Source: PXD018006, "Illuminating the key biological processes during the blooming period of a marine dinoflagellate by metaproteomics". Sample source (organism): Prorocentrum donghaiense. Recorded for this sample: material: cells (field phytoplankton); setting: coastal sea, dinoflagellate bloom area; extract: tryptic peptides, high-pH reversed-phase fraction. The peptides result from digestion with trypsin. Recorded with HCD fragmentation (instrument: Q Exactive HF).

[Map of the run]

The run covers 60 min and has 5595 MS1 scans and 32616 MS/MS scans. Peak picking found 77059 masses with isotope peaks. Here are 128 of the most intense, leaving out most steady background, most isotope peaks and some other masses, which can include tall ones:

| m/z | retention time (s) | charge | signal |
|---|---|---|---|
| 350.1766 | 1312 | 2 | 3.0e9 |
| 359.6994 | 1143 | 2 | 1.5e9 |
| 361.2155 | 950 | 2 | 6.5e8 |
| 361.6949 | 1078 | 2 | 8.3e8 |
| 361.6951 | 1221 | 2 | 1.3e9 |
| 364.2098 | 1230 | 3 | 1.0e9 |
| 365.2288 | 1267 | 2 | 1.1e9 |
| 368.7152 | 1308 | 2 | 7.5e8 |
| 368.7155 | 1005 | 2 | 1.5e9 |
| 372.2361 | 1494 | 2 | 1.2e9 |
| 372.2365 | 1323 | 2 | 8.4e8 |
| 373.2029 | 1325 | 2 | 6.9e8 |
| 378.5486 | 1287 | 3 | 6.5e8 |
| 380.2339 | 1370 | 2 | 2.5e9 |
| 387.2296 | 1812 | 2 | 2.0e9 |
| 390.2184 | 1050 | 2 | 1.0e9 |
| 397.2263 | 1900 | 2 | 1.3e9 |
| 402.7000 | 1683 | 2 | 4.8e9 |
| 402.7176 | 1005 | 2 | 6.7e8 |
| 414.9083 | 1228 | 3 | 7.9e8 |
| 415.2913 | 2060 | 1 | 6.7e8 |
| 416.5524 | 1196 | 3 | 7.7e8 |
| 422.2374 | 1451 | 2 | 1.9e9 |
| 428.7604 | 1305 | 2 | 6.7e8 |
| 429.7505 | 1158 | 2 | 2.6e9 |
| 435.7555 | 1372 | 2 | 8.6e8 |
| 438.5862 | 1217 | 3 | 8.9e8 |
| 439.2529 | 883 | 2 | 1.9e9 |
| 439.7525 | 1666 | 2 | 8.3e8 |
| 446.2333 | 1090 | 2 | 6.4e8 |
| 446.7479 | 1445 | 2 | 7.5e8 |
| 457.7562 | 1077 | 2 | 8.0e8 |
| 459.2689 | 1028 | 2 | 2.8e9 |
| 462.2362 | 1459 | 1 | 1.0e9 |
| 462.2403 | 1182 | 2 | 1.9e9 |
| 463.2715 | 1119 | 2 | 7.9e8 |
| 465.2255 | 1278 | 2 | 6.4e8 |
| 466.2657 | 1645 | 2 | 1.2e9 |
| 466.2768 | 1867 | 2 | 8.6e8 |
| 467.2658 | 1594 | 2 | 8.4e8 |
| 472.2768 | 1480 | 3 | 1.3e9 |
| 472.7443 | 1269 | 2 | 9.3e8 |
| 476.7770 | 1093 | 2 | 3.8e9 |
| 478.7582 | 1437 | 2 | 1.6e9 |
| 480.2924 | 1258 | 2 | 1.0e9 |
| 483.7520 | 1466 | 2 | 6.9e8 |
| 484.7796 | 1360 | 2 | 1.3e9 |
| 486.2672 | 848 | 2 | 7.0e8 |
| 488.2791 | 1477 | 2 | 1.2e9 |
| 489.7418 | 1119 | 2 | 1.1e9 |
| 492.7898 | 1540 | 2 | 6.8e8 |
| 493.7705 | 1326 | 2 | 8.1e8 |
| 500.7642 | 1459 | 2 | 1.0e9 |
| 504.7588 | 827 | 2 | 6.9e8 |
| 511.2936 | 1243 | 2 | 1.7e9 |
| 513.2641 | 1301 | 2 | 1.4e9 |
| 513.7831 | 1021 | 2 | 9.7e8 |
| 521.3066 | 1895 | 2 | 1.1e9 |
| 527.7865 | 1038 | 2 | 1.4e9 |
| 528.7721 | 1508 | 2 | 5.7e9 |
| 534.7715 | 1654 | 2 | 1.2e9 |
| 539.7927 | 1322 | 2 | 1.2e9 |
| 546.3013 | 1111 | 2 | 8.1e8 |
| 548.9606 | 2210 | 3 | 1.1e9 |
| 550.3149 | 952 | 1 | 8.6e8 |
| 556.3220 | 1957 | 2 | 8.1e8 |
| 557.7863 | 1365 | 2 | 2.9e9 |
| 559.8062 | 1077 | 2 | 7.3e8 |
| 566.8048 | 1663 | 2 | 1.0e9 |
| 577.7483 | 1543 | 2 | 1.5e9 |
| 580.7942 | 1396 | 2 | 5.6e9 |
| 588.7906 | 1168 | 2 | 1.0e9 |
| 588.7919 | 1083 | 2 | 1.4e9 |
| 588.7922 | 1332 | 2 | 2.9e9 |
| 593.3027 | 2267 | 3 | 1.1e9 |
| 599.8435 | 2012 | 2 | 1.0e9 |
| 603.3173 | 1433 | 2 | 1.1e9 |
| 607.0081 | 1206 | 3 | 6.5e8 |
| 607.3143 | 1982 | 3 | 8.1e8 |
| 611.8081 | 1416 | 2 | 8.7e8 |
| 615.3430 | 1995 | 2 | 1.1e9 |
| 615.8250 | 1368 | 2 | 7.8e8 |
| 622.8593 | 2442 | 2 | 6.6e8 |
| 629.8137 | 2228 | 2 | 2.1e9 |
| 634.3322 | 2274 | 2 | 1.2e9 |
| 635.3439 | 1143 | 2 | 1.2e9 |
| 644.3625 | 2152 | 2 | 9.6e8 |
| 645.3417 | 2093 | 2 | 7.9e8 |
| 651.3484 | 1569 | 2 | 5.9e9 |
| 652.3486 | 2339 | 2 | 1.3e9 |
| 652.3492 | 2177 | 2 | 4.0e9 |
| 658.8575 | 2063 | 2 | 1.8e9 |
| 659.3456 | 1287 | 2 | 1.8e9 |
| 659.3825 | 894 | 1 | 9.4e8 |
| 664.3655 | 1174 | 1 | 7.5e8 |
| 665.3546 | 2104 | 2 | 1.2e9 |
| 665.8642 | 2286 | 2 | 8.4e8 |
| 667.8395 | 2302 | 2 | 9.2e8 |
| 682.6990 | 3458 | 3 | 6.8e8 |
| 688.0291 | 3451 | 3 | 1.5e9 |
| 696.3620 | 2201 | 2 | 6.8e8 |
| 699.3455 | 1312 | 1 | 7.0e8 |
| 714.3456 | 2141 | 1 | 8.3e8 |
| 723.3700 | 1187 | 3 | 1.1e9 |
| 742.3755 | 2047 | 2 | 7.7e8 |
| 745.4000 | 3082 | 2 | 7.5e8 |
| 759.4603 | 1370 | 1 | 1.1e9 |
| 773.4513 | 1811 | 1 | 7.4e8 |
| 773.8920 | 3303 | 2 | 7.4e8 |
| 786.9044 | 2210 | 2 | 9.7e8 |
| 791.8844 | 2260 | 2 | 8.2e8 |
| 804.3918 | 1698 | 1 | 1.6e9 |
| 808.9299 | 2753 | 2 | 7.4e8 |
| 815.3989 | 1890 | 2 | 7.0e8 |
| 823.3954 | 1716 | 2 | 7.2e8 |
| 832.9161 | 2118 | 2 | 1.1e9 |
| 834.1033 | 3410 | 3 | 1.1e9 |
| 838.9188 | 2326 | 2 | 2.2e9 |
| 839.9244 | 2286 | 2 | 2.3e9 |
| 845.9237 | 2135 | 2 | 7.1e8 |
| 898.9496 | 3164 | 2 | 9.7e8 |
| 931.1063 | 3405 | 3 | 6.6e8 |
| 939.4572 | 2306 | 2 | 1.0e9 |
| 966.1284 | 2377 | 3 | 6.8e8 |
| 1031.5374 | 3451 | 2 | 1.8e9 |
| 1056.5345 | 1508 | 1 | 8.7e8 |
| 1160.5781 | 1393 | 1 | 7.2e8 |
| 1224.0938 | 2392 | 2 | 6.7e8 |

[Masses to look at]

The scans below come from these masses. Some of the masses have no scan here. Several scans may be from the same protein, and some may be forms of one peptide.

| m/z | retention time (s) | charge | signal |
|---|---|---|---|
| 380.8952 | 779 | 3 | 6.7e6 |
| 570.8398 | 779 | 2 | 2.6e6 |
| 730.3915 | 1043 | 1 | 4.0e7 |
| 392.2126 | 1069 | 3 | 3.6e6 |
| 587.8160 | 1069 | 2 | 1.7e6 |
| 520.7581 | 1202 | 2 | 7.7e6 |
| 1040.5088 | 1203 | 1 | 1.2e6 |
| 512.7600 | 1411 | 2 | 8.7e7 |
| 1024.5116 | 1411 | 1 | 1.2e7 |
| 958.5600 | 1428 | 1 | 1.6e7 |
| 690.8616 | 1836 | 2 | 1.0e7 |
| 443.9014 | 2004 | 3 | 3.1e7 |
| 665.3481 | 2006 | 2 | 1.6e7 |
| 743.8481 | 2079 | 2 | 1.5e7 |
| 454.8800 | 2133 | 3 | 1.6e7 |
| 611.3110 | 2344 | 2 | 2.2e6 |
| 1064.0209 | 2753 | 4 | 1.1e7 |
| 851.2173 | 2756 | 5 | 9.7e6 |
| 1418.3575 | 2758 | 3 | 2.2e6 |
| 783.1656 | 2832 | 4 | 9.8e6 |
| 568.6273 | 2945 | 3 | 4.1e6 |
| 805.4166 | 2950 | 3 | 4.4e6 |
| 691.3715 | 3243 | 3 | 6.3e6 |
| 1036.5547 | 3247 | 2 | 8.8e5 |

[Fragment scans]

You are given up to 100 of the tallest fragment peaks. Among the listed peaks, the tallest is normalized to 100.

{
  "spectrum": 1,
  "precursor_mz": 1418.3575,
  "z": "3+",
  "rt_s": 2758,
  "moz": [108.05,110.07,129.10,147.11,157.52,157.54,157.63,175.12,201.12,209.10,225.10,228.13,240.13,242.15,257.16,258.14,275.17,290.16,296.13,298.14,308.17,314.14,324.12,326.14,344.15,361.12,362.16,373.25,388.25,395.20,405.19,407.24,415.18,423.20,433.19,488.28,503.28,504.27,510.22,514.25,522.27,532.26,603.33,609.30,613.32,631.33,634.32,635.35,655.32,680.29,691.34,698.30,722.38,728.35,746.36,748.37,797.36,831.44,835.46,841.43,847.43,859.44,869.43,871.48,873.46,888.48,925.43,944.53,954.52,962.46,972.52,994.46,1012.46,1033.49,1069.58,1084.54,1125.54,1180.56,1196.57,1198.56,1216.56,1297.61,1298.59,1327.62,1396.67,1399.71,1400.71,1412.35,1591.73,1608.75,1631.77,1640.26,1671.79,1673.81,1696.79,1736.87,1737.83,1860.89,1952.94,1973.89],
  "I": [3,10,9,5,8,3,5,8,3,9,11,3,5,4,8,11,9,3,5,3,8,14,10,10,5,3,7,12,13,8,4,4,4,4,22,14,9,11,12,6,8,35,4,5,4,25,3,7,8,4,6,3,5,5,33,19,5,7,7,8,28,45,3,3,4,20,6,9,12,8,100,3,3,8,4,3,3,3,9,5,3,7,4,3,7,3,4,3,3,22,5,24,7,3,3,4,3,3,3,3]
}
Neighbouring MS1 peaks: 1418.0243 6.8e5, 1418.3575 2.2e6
Fragment matches:
- 972.52: b9
- 859.44: b8
- 532.26: b5
- 746.36: b7
- 847.43: y8
- 631.33: b6
- 1640.26: y31²⁺
- 433.19: b4
- 1608.75: y15
- 748.37: y7
- 388.25: y3
- 510.22: internal PPEAD
- 954.52: b9-H2O
- 258.14: y2-NH3
- 225.10: b2
- 504.27: a5
- 110.07: imm. H
- 1196.57: y11
- 503.28: y4
- 129.10: y1-H2O
- 209.10: internal HA
- 944.53: a9
- 275.17: y2
- 308.17: internal HAV
- 841.43: b8-H2O
- 962.46: y9
- 1033.49: y10
- 257.16: y2-H2O
- 831.44: a8
- 1396.67: y13
- 1297.61: y12
- 362.16: b3
- 691.34: y6
- 514.25: b5-H2O
- 344.15: b3-H2O
- 728.35: b7-H2O
- 147.11: y1
- 296.13: internal SHA
- 1631.77: y31-NH3²⁺
- 603.33: a6
- 613.32: b6-H2O
- 407.24: internal HAVV
- 242.15: internal IQ
- 1069.58: b10
- 415.18: b4-H2O
- 1125.54: y21-H2O²⁺
- 228.13: internal VQ
- 201.12: internal TV
- 1084.54: b21²⁺
- 1591.73: y30²⁺
- 361.12: internal GGMD
- 634.32: y5
- 298.14: internal PEA
Peptide candidates:
  HSHAVVDILPPEADSTVQSLAMSEKPDVTYADVGGMDIQK selected as M+2 (confidence 99%)

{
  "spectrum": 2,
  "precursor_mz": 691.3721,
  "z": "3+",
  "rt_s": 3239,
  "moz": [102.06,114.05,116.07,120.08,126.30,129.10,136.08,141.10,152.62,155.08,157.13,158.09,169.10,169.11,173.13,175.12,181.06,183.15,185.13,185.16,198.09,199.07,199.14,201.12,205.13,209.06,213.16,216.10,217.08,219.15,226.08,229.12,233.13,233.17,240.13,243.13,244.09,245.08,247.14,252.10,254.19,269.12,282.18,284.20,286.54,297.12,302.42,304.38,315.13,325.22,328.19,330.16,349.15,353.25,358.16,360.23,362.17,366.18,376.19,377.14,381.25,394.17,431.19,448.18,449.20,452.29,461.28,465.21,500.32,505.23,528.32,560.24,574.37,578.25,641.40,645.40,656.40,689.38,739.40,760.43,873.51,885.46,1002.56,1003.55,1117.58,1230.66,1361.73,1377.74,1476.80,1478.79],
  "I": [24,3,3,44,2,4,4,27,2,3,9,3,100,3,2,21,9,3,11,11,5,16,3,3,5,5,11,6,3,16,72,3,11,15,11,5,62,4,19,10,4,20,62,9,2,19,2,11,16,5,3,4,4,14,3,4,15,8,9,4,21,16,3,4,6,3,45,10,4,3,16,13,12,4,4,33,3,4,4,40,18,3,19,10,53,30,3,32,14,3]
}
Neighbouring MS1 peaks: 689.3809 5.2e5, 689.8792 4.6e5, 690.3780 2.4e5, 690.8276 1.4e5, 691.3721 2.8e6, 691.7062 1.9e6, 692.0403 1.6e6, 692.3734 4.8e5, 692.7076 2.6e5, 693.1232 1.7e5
Fragment matches:
- 169.10: internal AP
- 226.08: b2-H2O
- 244.09: b2
- 282.18: internal PAI
- 1117.58: y10
- 461.28: y4
- 120.08: imm. F
- 760.43: y7
- 645.40: y6
- 1377.74: y12
- 1230.66: y11
- 141.10: internal AP-CO
- 102.06: a1
- 175.12: y1
- 381.25: internal PAIV
- 247.14: internal VF
- 1002.56: y9
- 297.12: b3-H2O
- 873.51: y8
- 528.32: internal PAIVF
- 315.13: b3
- 219.15: internal VF-CO
- 394.17: b4-H2O
- 1476.80: y13
- 574.37: y5
- 185.13: internal AI
- 185.16: internal IV-CO
- 240.13: internal APA
- 213.16: internal IV
- 465.21: b5-H2O
- 376.19: internal FID
- 284.20: internal AIV
- 157.13: internal AI-CO
- 216.10: a2
- 243.13: internal EI
- 245.08: internal DE
- 360.23: internal IVF
- 641.40: internal PAIVFI
- 689.38: y12²⁺
- 201.12: internal ID-CO
- 505.23: internal FIDE
- 158.09: y1-NH3
- 229.12: internal ID
- 217.08: internal DE-CO
Peptide candidates:
  ENAPAIVFIDEIDAIGTKR (confidence 99%)

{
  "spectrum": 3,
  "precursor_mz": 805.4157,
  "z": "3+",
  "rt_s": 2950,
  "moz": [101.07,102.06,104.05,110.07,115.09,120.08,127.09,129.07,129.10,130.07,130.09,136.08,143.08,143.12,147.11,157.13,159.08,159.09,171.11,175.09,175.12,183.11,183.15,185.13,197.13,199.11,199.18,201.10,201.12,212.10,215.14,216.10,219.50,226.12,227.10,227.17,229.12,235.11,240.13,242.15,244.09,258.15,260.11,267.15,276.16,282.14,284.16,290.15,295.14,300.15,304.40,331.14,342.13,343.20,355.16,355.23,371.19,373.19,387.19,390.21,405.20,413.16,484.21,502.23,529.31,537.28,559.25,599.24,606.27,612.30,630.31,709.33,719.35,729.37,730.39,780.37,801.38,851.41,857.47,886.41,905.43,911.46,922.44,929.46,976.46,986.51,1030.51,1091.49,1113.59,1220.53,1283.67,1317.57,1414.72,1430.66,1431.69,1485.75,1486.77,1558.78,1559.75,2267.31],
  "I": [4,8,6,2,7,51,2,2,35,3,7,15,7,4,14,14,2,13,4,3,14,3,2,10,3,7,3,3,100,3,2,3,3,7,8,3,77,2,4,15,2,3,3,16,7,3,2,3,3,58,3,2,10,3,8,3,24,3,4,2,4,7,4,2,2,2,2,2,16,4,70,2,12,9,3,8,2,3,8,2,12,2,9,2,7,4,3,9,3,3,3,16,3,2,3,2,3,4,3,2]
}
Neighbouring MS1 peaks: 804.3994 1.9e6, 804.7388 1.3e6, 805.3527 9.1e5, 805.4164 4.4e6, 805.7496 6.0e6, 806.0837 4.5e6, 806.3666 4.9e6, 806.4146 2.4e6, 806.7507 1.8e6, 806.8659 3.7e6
Fragment matches:
- 201.12: a2
- 229.12: b2
- 630.31: y5
- 300.15: b3
- 129.10: y1-H2O
- 371.19: b4
- 242.15: internal GIA
- 147.11: y1
- 157.13: internal LA-CO
- 159.09: imm. W
- 185.13: internal LA
- 729.37: y6
- 857.47: y7
- 355.16: internal PQE
- 102.06: imm. E
- 276.16: y2
- 130.09: y1-NH3
- 115.09: internal AA-CO
- 226.12: internal PQ
- 143.08: internal AA
- 104.05: imm. M
- 387.19: y3-H2O
- 1558.78: y12
- 101.07: imm. Q
- 171.11: internal GI
- 484.21: internal PQEE
- 986.51: y8
- 612.30: y5-H2O
- 405.20: y3
- 143.12: internal GI-CO
- 258.15: y2-H2O
- 343.20: a4
- 282.14: b3-H2O
- 1113.59: b11
- 197.13: internal VP
- 355.23: internal GIAL
- 260.11: internal AMG
- 559.25: b6
- 331.14: internal AAMG
- 1430.66: y11
- 502.23: b5
Peptide candidates:
  DLAAMGIALKEEWEKVPQEEK (confidence 99%)

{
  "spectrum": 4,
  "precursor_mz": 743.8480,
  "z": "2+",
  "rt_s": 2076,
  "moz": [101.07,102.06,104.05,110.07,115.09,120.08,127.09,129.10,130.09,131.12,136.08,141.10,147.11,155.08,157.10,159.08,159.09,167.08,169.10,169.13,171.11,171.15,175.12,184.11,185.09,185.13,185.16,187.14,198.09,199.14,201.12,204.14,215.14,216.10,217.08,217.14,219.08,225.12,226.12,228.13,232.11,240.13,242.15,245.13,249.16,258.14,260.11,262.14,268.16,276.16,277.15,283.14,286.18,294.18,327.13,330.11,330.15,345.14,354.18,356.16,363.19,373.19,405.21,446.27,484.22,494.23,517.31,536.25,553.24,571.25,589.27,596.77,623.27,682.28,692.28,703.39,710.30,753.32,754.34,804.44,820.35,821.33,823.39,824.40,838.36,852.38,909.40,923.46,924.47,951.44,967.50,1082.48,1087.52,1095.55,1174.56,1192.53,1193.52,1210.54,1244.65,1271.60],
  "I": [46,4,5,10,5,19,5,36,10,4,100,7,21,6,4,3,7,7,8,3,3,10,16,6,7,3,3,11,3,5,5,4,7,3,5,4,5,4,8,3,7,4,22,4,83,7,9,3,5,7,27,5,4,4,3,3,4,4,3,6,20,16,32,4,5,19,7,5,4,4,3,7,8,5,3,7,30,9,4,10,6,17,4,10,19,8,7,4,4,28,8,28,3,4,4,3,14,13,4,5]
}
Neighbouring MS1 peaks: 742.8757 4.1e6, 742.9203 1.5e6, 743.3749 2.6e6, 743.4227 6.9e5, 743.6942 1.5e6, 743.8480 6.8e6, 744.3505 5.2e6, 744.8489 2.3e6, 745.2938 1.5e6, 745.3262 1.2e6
Fragment matches:
- 136.08: imm. Y
- 249.16: a2
- 101.07: imm. Q
- 129.10: y1-H2O
- 405.21: b3
- 710.30: y6
- 951.44: y8
- 1082.48: y9
- 277.15: b2
- 242.15: internal LQ
- 147.11: y1
- 363.19: y3
- 494.23: y4
- 838.36: y7
- 821.33: y7-NH3
- 373.19: internal LQM
- 1210.54: y10
- 130.09: y1-NH3
- 260.11: internal QM
- 623.27: y5
- 276.16: y2
- 596.77: y10-H2O²⁺
- 232.11: internal QM-CO
- 258.14: y2-H2O
- 820.35: y7-H2O
- 104.05: imm. M
- 219.08: internal MS
- 536.25: b4
- 217.08: internal SE
- 345.14: internal QSE
- 245.13: internal ML
- 102.06: imm. E
- 217.14: internal ML-CO
- 198.09: internal QS-H2O
- 327.13: internal QSE-H2O
- 216.10: internal QS
- 1192.53: y10-H2O
Peptide candidates:
  YLQMLQSEMSEK (confidence 99%)

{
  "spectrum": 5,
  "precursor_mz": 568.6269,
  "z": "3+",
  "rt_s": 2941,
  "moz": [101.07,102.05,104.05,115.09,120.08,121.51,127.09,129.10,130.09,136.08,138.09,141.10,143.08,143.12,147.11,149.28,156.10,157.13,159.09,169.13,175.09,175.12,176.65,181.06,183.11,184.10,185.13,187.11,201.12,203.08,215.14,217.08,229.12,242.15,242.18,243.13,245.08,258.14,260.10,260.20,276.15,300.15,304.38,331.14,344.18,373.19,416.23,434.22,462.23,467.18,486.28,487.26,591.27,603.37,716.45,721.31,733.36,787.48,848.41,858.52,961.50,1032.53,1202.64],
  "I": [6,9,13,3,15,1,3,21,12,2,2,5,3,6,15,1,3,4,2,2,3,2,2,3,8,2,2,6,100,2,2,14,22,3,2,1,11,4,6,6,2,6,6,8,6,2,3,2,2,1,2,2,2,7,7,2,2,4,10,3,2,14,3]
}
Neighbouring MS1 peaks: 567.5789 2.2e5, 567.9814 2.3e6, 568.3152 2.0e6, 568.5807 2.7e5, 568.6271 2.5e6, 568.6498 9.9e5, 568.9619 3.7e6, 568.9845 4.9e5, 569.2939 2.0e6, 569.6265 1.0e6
Against scan 3, this peptide measures about 710.37 Da lighter. The peaks in common include scan 3's b2, b3, y1 and y2. Moved by the same mass: that scan's y12 to 848.41 (y6 here).
Fragment matches:
- 201.12: a2
- 229.12: b2
- 129.10: y1-H2O
- 147.11: y1
- 1032.53: y8
- 104.05: imm. M
- 130.09: y1-NH3
- 848.41: y6
- 102.05: imm. E
- 331.14: internal AAMG
- 300.15: b3
- 260.10: internal AMG
- 258.14: y2-H2O
- 157.13: internal LA-CO
- 115.09: internal AA-CO
- 1202.64: y10
- 175.09: internal AM-CO
- 143.08: internal AA
- 242.15: internal GIA
- 462.23: y3
- 242.18: internal LK
- 961.50: y7
- 159.09: imm. W
- 276.15: y2
- 591.27: y4
- 373.19: internal AMGI
- 203.08: internal AM
- 185.13: internal LA
Peptide candidates:
  DLAAMGIALKEEWEK (confidence 99%)

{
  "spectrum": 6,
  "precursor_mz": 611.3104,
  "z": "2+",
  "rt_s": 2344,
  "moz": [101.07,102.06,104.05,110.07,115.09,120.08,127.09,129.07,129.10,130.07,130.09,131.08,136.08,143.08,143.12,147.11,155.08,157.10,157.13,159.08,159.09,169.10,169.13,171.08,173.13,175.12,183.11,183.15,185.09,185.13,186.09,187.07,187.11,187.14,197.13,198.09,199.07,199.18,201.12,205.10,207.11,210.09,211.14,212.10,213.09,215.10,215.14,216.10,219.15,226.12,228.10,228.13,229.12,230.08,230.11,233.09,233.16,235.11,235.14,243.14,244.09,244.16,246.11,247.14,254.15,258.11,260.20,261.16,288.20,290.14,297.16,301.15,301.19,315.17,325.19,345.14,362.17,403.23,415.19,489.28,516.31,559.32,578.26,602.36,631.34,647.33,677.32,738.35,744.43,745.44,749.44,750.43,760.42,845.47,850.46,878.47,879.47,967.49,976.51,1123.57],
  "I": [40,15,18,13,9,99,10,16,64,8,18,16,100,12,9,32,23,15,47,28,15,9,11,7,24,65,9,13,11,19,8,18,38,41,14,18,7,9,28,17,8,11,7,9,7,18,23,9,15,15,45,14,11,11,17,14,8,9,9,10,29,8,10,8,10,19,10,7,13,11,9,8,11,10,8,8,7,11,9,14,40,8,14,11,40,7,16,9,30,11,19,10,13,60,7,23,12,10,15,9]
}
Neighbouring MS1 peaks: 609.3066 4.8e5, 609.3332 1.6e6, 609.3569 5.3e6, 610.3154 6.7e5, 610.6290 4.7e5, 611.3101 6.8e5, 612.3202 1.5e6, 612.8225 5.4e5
Fragment matches:
- 175.12: y1
- 845.47: y7
- 228.10: b3-H2O
- 631.34: y5
- 516.31: y4
- 744.43: y6
- 104.05: imm. M
- 976.51: y8
- 403.23: y3
- 290.14: y2
- 246.11: b3
Peptide candidates:
  GSTMTLDLLDR (confidence 99%)

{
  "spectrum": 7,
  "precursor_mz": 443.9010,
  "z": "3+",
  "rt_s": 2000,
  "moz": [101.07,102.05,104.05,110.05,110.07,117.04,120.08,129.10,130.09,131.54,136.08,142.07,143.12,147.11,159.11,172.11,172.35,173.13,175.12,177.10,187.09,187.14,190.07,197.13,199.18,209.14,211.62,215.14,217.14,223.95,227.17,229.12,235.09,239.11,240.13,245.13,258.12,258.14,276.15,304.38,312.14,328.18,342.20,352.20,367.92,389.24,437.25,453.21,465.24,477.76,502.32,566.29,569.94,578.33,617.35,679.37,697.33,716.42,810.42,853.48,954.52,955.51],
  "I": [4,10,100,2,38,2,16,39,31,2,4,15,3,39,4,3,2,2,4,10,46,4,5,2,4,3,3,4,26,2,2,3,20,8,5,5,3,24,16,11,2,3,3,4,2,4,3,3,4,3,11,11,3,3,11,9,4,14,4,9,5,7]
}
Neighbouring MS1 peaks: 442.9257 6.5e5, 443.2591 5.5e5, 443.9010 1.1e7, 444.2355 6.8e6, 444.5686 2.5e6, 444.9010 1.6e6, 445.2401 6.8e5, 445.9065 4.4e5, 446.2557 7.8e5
Fragment matches:
- 104.05: imm. M
- 147.11: y1
- 129.10: y1-H2O
- 110.07: imm. H
- 130.09: y1-NH3
- 217.14: internal ML-CO
- 258.14: y2-H2O
- 235.09: a2
- 276.15: y2
- 716.42: y6
- 617.35: y5
- 502.32: y4
- 102.05: imm. E
- 853.48: y7
- 239.11: internal TH
- 245.13: internal ML
- 954.52: y8
- 187.14: internal LT-CO
- 199.18: internal LI-CO
- 465.24: internal HVDL
- 389.24: y3
- 352.20: internal LTH
- 215.14: internal LT
- 328.18: internal VDL
- 477.76: y8²⁺
- 342.20: internal DLI
- 453.21: internal THVD
- 229.12: internal DL
- 227.17: internal LI
- 197.13: internal LT-H2O
Peptide candidates:
  MMLTHVDLIEK (confidence 98%)

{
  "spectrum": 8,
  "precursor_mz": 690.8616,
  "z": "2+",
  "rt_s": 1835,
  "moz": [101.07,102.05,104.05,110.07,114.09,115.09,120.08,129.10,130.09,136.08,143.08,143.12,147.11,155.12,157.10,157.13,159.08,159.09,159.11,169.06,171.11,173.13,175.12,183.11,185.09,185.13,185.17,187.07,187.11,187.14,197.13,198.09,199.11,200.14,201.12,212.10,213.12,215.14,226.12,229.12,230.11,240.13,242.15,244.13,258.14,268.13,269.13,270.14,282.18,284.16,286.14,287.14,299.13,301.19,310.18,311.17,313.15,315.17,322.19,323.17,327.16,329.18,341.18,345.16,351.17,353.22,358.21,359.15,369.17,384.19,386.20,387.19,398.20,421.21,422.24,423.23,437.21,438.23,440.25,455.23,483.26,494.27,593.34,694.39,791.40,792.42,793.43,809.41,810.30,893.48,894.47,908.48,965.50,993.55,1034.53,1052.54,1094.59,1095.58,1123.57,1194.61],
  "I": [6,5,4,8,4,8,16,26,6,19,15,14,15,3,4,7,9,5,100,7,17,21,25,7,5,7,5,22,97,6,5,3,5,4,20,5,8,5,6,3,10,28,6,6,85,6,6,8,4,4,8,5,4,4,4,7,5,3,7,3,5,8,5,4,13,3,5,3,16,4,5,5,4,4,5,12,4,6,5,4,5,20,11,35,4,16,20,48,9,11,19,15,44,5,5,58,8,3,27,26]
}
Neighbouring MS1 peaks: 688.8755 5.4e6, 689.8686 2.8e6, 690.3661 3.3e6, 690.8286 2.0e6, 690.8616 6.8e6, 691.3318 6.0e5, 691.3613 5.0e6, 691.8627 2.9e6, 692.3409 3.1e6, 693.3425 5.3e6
Fragment matches:
- 159.11: a2
- 187.11: b2
- 258.14: b3
- 1052.54: y10
- 809.41: y7
- 965.50: y9
- 694.39: y6
- 240.13: b3-H2O
- 1123.57: y11
- 1194.61: y12
- 129.10: internal GV-CO
- 175.12: y1
- 173.13: internal TV-CO
- 201.12: internal TV
- 494.27: y4
- 171.11: internal VA
- 120.08: imm. F
- 143.08: internal AA
- 908.48: y8
- 143.12: internal VA-CO
- 423.23: y3
- 593.34: y5
- 230.11: internal AAS
- 159.08: internal AS
- 115.09: internal AA-CO
- 329.18: b4
- 322.19: y2
- 311.17: b4-H2O
- 183.11: internal TV-H2O
- 244.13: internal SGV
- 242.15: internal VAA
- 226.12: internal SGV-H2O
- 212.10: internal AAS-H2O
- 387.19: internal DTVA
- 1034.53: y10-H2O
- 287.14: internal AASG
- 483.26: y9²⁺
- 301.19: a4
- 791.40: y7-H2O
- 398.20: b5-H2O
- 455.23: b6-H2O
- 157.10: internal GV
- 359.15: internal SGVD
- 315.17: internal ASGV
Peptide candidates:
  SVAASGVDTVATFR (confidence 99%)

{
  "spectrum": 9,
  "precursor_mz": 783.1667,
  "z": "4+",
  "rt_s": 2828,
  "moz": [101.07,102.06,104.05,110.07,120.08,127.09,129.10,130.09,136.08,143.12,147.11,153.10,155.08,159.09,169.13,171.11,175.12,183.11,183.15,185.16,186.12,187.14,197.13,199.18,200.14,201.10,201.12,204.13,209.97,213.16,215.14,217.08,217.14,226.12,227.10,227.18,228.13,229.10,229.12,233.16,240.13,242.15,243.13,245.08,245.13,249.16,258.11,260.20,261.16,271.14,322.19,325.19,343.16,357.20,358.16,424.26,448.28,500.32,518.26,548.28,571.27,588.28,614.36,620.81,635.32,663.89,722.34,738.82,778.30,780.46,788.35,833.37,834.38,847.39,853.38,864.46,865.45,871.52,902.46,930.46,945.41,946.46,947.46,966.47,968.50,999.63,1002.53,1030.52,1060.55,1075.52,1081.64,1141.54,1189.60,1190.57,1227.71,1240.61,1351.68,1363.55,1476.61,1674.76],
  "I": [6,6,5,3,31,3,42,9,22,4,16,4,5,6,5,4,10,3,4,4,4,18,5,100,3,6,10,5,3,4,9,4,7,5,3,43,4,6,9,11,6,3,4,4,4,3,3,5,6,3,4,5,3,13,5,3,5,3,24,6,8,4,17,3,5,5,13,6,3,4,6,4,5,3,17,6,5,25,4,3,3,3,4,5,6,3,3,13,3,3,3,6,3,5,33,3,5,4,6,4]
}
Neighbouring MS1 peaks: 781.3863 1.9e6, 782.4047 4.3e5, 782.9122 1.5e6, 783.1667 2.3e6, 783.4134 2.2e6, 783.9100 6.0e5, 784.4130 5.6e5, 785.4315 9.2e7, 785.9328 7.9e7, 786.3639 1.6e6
Fragment matches:
- 199.18: a2
- 227.18: b2
- 129.10: y1-H2O
- 1227.71: y11
- 120.08: imm. F
- 871.52: y8
- 614.36: y11²⁺
- 147.11: y1
- 357.20: internal PMK
- 130.09: y1-NH3
- 102.06: imm. E
- 101.07: imm. Q
- 104.05: imm. M
- 663.89: y12²⁺
- 358.16: internal LDE
- 260.20: y2
- 325.19: internal PQV
- 448.28: y4
- 424.26: internal PQVV
- 271.14: internal GNV
Peptide candidates:
  LILDEFGRELDDDGNVVPMKPQVVSTLK selected as M+2 (confidence 85%)

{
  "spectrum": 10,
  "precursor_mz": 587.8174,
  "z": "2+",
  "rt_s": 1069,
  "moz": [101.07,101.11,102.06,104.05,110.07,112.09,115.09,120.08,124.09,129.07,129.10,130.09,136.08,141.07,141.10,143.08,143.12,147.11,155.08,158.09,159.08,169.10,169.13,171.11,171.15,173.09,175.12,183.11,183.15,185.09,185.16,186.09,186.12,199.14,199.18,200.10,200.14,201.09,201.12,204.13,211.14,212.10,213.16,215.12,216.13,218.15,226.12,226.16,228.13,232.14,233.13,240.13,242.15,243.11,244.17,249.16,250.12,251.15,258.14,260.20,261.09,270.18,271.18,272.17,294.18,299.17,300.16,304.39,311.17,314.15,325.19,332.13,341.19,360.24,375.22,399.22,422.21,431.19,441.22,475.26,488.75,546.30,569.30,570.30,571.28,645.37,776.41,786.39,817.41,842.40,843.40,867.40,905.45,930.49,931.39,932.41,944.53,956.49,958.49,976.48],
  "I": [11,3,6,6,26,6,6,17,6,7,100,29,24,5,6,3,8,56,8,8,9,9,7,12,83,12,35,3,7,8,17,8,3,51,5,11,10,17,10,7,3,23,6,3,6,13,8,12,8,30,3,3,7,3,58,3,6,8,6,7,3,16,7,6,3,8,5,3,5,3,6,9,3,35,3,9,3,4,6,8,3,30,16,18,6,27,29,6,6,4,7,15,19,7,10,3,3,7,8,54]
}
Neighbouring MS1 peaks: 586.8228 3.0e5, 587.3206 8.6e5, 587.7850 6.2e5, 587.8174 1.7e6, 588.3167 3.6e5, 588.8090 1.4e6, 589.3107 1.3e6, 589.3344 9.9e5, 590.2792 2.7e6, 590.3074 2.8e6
Fragment matches:
- 171.15: a2
- 976.48: y9
- 199.14: b2
- 360.24: y3
- 175.12: y1
- 546.30: y5
- 232.14: y2
- 776.41: y7
- 645.37: y6
- 905.45: y8
- 270.18: b3
- 332.13: internal AEM
- 399.22: b4
- 158.09: y1-NH3
- 475.26: y4
- 102.06: imm. E
- 104.05: imm. M
- 112.09: imm. R-NH3
- 431.19: internal VAEM
- 488.75: y9²⁺
- 101.11: imm. K
Peptide candidates:
  VVAEMVADKGR (confidence 99%)

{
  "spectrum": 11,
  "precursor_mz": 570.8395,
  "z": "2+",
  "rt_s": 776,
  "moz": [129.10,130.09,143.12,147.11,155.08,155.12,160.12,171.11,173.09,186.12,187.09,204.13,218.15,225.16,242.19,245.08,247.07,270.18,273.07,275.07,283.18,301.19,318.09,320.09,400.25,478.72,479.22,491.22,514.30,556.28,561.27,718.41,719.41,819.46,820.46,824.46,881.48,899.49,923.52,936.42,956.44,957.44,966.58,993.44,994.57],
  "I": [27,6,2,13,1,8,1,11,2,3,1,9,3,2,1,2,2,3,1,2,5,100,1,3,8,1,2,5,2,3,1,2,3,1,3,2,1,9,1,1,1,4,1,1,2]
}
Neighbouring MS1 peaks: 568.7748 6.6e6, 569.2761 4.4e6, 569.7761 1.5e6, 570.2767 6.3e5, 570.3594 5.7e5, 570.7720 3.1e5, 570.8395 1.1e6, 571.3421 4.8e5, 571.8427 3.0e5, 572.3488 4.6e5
Fragment matches:
- 129.10: y1-H2O
- 147.11: y1
- 899.49: y8
- 130.09: y1-NH3
- 218.15: y2
- 994.57: b9
- 514.30: y9²⁺
- 225.16: b2-NH3
- 824.46: b7
- 923.52: b8
- 242.19: b2
- 966.58: a9
- 881.48: y8-H2O
Peptide candidates:
  IKAERPEVAK (confidence 99%)

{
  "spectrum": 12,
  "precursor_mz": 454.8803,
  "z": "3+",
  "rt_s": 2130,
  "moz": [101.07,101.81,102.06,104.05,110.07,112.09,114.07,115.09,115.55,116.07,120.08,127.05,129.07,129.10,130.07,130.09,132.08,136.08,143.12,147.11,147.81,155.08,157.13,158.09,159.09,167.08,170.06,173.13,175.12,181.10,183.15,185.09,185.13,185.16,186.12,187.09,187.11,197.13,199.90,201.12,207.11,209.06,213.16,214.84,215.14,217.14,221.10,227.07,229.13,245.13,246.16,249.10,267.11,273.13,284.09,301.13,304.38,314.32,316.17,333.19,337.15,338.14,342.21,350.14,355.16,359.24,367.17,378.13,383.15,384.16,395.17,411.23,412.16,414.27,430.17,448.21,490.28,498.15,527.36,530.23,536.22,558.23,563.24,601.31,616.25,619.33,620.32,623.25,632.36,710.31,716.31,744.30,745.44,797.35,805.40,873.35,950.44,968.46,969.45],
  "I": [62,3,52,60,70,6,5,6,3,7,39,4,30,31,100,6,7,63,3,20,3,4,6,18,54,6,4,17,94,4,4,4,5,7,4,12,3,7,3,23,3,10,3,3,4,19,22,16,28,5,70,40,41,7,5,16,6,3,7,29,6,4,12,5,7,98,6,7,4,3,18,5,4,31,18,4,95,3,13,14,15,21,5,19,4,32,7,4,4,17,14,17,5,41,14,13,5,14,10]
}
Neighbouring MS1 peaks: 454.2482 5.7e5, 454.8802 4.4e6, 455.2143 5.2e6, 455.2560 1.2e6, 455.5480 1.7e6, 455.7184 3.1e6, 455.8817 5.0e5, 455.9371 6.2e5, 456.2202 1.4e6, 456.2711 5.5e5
Fragment matches:
- 359.24: y3
- 490.28: y4
- 175.12: y1
- 246.16: y2
- 110.07: imm. H
- 136.08: imm. Y
- 101.07: a2
- 104.05: imm. M
- 159.09: imm. W
- 102.06: imm. E
- 267.11: internal EH
- 249.10: internal EH-H2O
- 619.33: y5
- 129.07: b2
- 229.13: y2-NH3
- 558.23: b5
- 601.31: y5-H2O
- 217.14: internal ML-CO
- 158.09: y1-NH3
- 430.17: internal EHY
- 395.17: b4
- 744.30: b6
- 301.13: internal HY
- 530.23: a5
- 805.40: y6
- 968.46: y7
- 873.35: b7
- 342.21: y3-NH3
- 273.13: internal HY-CO
- 316.17: internal MLA
- 112.09: imm. R-NH3
- 157.13: internal LA-CO
- 367.17: a4
- 245.13: internal ML
- 185.13: internal LA
- 616.25: internal EHYW
- 338.14: internal AEH
Peptide candidates:
  GAEHYWEMLAR (confidence 99%)

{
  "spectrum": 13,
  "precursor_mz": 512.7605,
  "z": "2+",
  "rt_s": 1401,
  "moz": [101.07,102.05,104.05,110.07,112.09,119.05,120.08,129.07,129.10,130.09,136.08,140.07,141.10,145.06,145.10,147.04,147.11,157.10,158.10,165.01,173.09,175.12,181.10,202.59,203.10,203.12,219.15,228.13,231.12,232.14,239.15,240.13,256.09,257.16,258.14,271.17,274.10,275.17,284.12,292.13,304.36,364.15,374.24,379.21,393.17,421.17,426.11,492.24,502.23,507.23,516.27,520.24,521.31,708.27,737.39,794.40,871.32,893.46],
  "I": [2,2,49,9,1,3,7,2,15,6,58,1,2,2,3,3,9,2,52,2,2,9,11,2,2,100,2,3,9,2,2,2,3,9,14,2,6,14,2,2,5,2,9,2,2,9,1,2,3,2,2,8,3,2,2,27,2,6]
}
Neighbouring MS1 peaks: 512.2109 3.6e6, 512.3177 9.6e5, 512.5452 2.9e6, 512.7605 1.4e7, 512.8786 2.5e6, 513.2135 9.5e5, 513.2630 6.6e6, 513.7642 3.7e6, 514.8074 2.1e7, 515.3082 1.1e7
Fragment matches:
- 203.12: a2
- 104.05: imm. M
- 794.40: y7
- 129.10: y1-H2O
- 275.17: y2
- 258.14: y2-NH3
- 257.16: y2-H2O
- 147.11: y1
- 421.17: internal GSEF
- 374.24: y3
- 231.12: b2
- 120.08: imm. F
- 130.09: y1-NH3
- 274.10: internal GSE
- 256.09: internal GSE-H2O
- 521.31: y4
- 228.13: internal VQ
- 364.15: internal SEF
- 157.10: internal VG
- 101.07: imm. Q
- 145.06: internal GS
- 102.05: imm. E
Peptide candidates:
  MVGSEFVQK (confidence 99%)

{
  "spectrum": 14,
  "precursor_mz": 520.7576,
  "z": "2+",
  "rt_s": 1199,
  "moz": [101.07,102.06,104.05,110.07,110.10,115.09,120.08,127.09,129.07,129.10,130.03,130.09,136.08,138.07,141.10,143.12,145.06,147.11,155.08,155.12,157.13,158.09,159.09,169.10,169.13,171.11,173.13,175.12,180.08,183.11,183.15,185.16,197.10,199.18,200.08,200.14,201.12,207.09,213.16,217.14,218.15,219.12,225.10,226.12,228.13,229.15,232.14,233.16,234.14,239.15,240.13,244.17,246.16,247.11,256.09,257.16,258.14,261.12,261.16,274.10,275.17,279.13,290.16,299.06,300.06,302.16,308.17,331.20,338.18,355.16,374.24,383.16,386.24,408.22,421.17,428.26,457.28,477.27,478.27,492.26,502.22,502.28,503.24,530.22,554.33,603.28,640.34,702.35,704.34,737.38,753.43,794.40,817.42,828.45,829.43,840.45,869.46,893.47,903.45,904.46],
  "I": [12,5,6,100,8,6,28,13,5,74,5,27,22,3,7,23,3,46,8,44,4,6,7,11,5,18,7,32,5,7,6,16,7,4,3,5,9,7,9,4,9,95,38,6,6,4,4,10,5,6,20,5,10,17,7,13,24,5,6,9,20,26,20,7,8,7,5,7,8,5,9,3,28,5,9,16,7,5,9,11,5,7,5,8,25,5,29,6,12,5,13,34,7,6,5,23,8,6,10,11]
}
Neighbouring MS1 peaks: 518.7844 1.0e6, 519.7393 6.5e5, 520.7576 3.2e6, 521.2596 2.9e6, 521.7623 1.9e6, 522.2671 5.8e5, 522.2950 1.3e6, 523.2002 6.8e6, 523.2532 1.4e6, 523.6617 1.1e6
Against scan 13, this peptide measures about 15.99 Da heavier. The peaks in common include that scan's y1, y2, y3 and y7. Shifted by that mass: that scan's b2 to 247.11.
Fragment matches:
- 219.12: a2
- 129.10: y1-H2O
- 147.11: y1
- 794.40: y7
- 120.08: imm. F
- 130.09: y1-NH3
- 258.14: y2-NH3
- 275.17: y2
- 240.13: b3-CH4SO
- 247.11: b2
- 257.16: y2-H2O
- 101.07: imm. Q
- 421.17: internal GSEF
- 374.24: y3
- 183.11: b2-CH4SO
- 261.16: y4²⁺
- 702.35: b7-CH4SO
- 104.05: imm. M
- 893.47: y8
- 102.06: imm. E
- 603.28: b6-CH4SO
- 737.38: y6
Peptide candidates:
  M(+15.99)VGSEFVQK (confidence 99%)

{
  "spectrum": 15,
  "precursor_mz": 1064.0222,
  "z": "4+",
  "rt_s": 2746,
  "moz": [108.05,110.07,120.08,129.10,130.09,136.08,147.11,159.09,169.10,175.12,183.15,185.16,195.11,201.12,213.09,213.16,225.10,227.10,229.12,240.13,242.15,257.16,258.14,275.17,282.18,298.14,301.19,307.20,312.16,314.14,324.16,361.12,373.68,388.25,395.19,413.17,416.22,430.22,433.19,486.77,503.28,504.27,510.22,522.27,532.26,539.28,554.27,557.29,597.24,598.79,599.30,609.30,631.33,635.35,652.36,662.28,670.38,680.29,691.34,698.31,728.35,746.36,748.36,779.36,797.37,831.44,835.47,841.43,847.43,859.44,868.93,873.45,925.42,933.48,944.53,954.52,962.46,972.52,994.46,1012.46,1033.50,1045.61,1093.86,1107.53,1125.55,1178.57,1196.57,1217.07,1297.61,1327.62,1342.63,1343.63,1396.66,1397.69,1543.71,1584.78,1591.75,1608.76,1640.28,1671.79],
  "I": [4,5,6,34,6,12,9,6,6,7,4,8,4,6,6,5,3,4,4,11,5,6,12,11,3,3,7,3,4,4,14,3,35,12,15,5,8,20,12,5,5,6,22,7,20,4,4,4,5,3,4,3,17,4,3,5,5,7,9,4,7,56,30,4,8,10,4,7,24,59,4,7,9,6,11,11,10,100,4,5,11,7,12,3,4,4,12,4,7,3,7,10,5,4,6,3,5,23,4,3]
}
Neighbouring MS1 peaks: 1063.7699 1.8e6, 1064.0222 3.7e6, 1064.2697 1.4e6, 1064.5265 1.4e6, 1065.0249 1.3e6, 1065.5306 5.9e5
Fragment matches:
- 972.52: b9
- 859.44: b8
- 746.36: b7
- 373.68: b7²⁺
- 129.10: y1-H2O
- 748.36: y7
- 847.43: y8
- 1608.76: y15
- 510.22: internal PPEAD
- 430.22: b8²⁺
- 532.26: b5
- 631.33: b6
- 395.19: internal PPEA
- 324.16: internal PPE
- 433.19: b4
- 258.14: y2-NH3
- 1093.86: y31³⁺
- 136.08: imm. Y
- 1196.57: y11
- 388.25: y3
- 944.53: a9
- 1033.50: y10
- 954.52: b9-H2O
- 275.17: y2
- 962.46: y9
- 831.44: a8
- 691.34: y6
- 147.11: y1
- 841.43: b8-H2O
- 1297.61: y12
- 728.35: b7-H2O
- 257.16: y2-H2O
- 130.09: y1-NH3
- 504.27: a5
- 213.09: internal PD
- 201.12: internal TV
- 486.77: b9²⁺
- 1591.75: y30²⁺
- 1396.66: y13
- 242.15: internal IQ
- 503.28: y4
- 413.17: internal PEAD
- 110.07: imm. H
- 1640.28: y31²⁺
- 195.11: internal PP
- 1125.55: y21-H2O²⁺
- 227.10: internal PE
- 312.16: internal PDV
- 868.93: y16²⁺
- 229.12: internal DI
- 225.10: b2
- 361.12: internal GGMD
- 298.14: internal PEA
Peptide candidates:
  HSHAVVDILPPEADSTVQSLAMSEKPDVTYADVGGMDIQK selected as M+2 (confidence 98%)

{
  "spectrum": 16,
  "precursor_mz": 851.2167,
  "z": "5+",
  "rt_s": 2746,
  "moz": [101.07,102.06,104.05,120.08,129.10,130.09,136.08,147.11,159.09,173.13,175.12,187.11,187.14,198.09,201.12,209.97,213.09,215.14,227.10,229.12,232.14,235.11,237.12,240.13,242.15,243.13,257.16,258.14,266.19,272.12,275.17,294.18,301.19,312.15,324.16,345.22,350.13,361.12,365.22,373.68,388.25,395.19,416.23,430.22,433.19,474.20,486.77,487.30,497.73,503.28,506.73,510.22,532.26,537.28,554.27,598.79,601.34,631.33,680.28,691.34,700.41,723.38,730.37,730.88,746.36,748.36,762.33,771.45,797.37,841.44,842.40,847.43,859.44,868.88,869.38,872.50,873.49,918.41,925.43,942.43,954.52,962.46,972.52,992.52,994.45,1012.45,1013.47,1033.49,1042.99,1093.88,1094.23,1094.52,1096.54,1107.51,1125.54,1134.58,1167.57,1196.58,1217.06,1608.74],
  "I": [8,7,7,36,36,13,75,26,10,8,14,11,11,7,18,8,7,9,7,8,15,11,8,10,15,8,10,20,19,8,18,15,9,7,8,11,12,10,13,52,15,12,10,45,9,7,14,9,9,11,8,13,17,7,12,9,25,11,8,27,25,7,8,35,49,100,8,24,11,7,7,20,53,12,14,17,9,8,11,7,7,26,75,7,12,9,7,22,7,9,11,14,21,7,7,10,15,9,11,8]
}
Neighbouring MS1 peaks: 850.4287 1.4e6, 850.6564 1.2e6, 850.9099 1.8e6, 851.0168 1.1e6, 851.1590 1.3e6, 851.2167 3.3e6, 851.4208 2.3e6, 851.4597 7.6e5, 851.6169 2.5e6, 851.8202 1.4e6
Fragment matches:
- 748.36: y7
- 972.52: b9
- 136.08: imm. Y
- 859.44: b8
- 373.68: b7²⁺
- 746.36: b7
- 430.22: b8²⁺
- 129.10: y1-H2O
- 691.34: y6
- 962.46: y9
- 147.11: y1
- 1033.49: y10
- 258.14: y2-NH3
- 847.43: y8
- 201.12: internal TV
- 275.17: y2
- 532.26: b5
- 388.25: y3
- 242.15: internal IQ
- 486.77: b9²⁺
- 130.09: y1-NH3
- 510.22: internal PPEAD
- 395.19: internal PPEA
- 350.13: internal YAD
- 631.33: b6
- 235.11: internal YA
- 503.28: y4
- 257.16: y2-H2O
- 361.12: internal GGMD
- 433.19: b4
- 173.13: internal TV-CO
- 1608.74: y15
- 101.07: imm. Q
- 229.12: internal DI
- 272.12: internal DVG
- 312.15: internal PDV
- 227.10: internal PE
- 841.44: b8-H2O
- 104.05: imm. M
- 954.52: b9-H2O
- 213.09: internal PD
- 723.38: b21³⁺
- 1125.54: y21-H2O²⁺
- 102.06: imm. E
Peptide candidates:
  HSHAVVDILPPEADSTVQSLAMSEKPDVTYADVGGMDIQK selected as M+1 (confidence 80%)
  HSHAVVDILPPEADSTVQ(+0.98)SLAMSEKPDVTYADVGGMDIQK (confidence 10%)
A deamidated peptide is hard to tell from a heavier isotope of the unmodified one.

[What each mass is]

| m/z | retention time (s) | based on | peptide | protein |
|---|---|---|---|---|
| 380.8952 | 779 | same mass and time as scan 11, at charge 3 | IKAERPEVAK | HMG box domain-containing protein (A0ABN9WWG5) |
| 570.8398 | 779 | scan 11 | IKAERPEVAK | HMG box domain-containing protein (A0ABN9WWG5) |
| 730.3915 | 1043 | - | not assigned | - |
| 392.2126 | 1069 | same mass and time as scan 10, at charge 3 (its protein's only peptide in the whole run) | VVAEMVADKGR | Uncharacterized protein (A0ABN9QZB3) (rests on one peptide) |
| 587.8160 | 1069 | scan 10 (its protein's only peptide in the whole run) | VVAEMVADKGR | Uncharacterized protein (A0ABN9QZB3) (rests on one peptide) |
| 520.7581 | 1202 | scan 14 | M(+15.99)VGSEFVQK | AAA+ ATPase domain-containing protein (A0ABN9SV23) |
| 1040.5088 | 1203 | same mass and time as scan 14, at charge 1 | M(+15.99)VGSEFVQK | AAA+ ATPase domain-containing protein (A0ABN9SV23) |
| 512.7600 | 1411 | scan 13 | MVGSEFVQK | AAA+ ATPase domain-containing protein (A0ABN9SV23) |
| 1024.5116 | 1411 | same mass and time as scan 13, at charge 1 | MVGSEFVQK | AAA+ ATPase domain-containing protein (A0ABN9SV23) |
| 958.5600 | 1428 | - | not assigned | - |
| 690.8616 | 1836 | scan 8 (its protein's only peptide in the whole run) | SVAASGVDTVATFR | Uncharacterized protein (A0ABN9VS19) (rests on one peptide) |
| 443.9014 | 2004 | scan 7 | MMLTHVDLIEK | DNA-directed RNA polymerases I, II, and III subunit RPABC5 (A0A7S2TE61) |
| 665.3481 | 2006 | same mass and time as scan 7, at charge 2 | MMLTHVDLIEK | DNA-directed RNA polymerases I, II, and III subunit RPABC5 (A0A7S2TE61) |
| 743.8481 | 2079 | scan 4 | YLQMLQSEMSEK | DNA-directed RNA polymerases I, II, and III subunit RPABC5 (A0A7S2TE61) |
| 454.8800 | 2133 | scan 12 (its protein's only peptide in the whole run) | GAEHYWEMLAR | Uncharacterized protein (A0ABN9URB3) (rests on one peptide) |
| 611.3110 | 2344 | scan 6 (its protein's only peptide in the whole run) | GSTMTLDLLDR | Peptidase M3A/M3B catalytic domain-containing protein (A0ABN9SCV2) (rests on one peptide) |
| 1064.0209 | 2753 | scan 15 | HSHAVVDILPPEADSTVQSLAMSEKPDVTYADVGGMDIQK selected as M+2 | AAA+ ATPase domain-containing protein (A0ABN9SV23) |
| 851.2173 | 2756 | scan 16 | HSHAVVDILPPEADSTVQSLAMSEKPDVTYADVGGMDIQK selected as M+1 (uncertain) | AAA+ ATPase domain-containing protein (A0ABN9SV23) |
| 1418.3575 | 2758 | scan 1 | HSHAVVDILPPEADSTVQSLAMSEKPDVTYADVGGMDIQK selected as M+2 | AAA+ ATPase domain-containing protein (A0ABN9SV23) |
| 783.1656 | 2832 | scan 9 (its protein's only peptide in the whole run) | LILDEFGRELDDDGNVVPMKPQVVSTLK selected as M+2 | Uncharacterized protein (A0ABN9URB3) (rests on one peptide) |
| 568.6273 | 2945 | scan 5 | DLAAMGIALKEEWEK | HMG box domain-containing protein (A0ABN9WWG5) |
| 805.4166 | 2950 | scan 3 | DLAAMGIALKEEWEKVPQEEK | HMG box domain-containing protein (A0ABN9WWG5) |
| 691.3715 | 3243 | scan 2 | ENAPAIVFIDEIDAIGTKR | AAA+ ATPase domain-containing protein (A0ABN9SV23) |
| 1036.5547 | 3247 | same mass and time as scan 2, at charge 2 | ENAPAIVFIDEIDAIGTKR | AAA+ ATPase domain-containing protein (A0ABN9SV23) |

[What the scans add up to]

- Scans 1, 2, 13, 14, 15 and 16: 3 peptides of AAA+ ATPase domain-containing protein (PCOR1329_LOCUS32824, A0ABN9SV23, Prorocentrum cordatum). These scans cover residues 113-152, 208-216 and 234-252 of its 969 residues.
- Scans 3, 5 and 11: 3 peptides of HMG box domain-containing protein (PCOR1329_LOCUS71191, A0ABN9WWG5, Prorocentrum cordatum). These scans cover residues 823-853 of its 1036 residues.
- Scans 4 and 7: 2 peptides of DNA-directed RNA polymerases I, II, and III subunit RPABC5 (PMIC02512_LOCUS4468, A0A7S2TE61, Prorocentrum micans). These scans cover residues 62-73 and 89-99 of its 125 residues.
- Scans 9 and 12: 2 peptides of Uncharacterized protein (PCOR1329_LOCUS50945, A0ABN9URB3, Prorocentrum cordatum). These scans cover residues 188-215 and 610-620 of its 628 residues.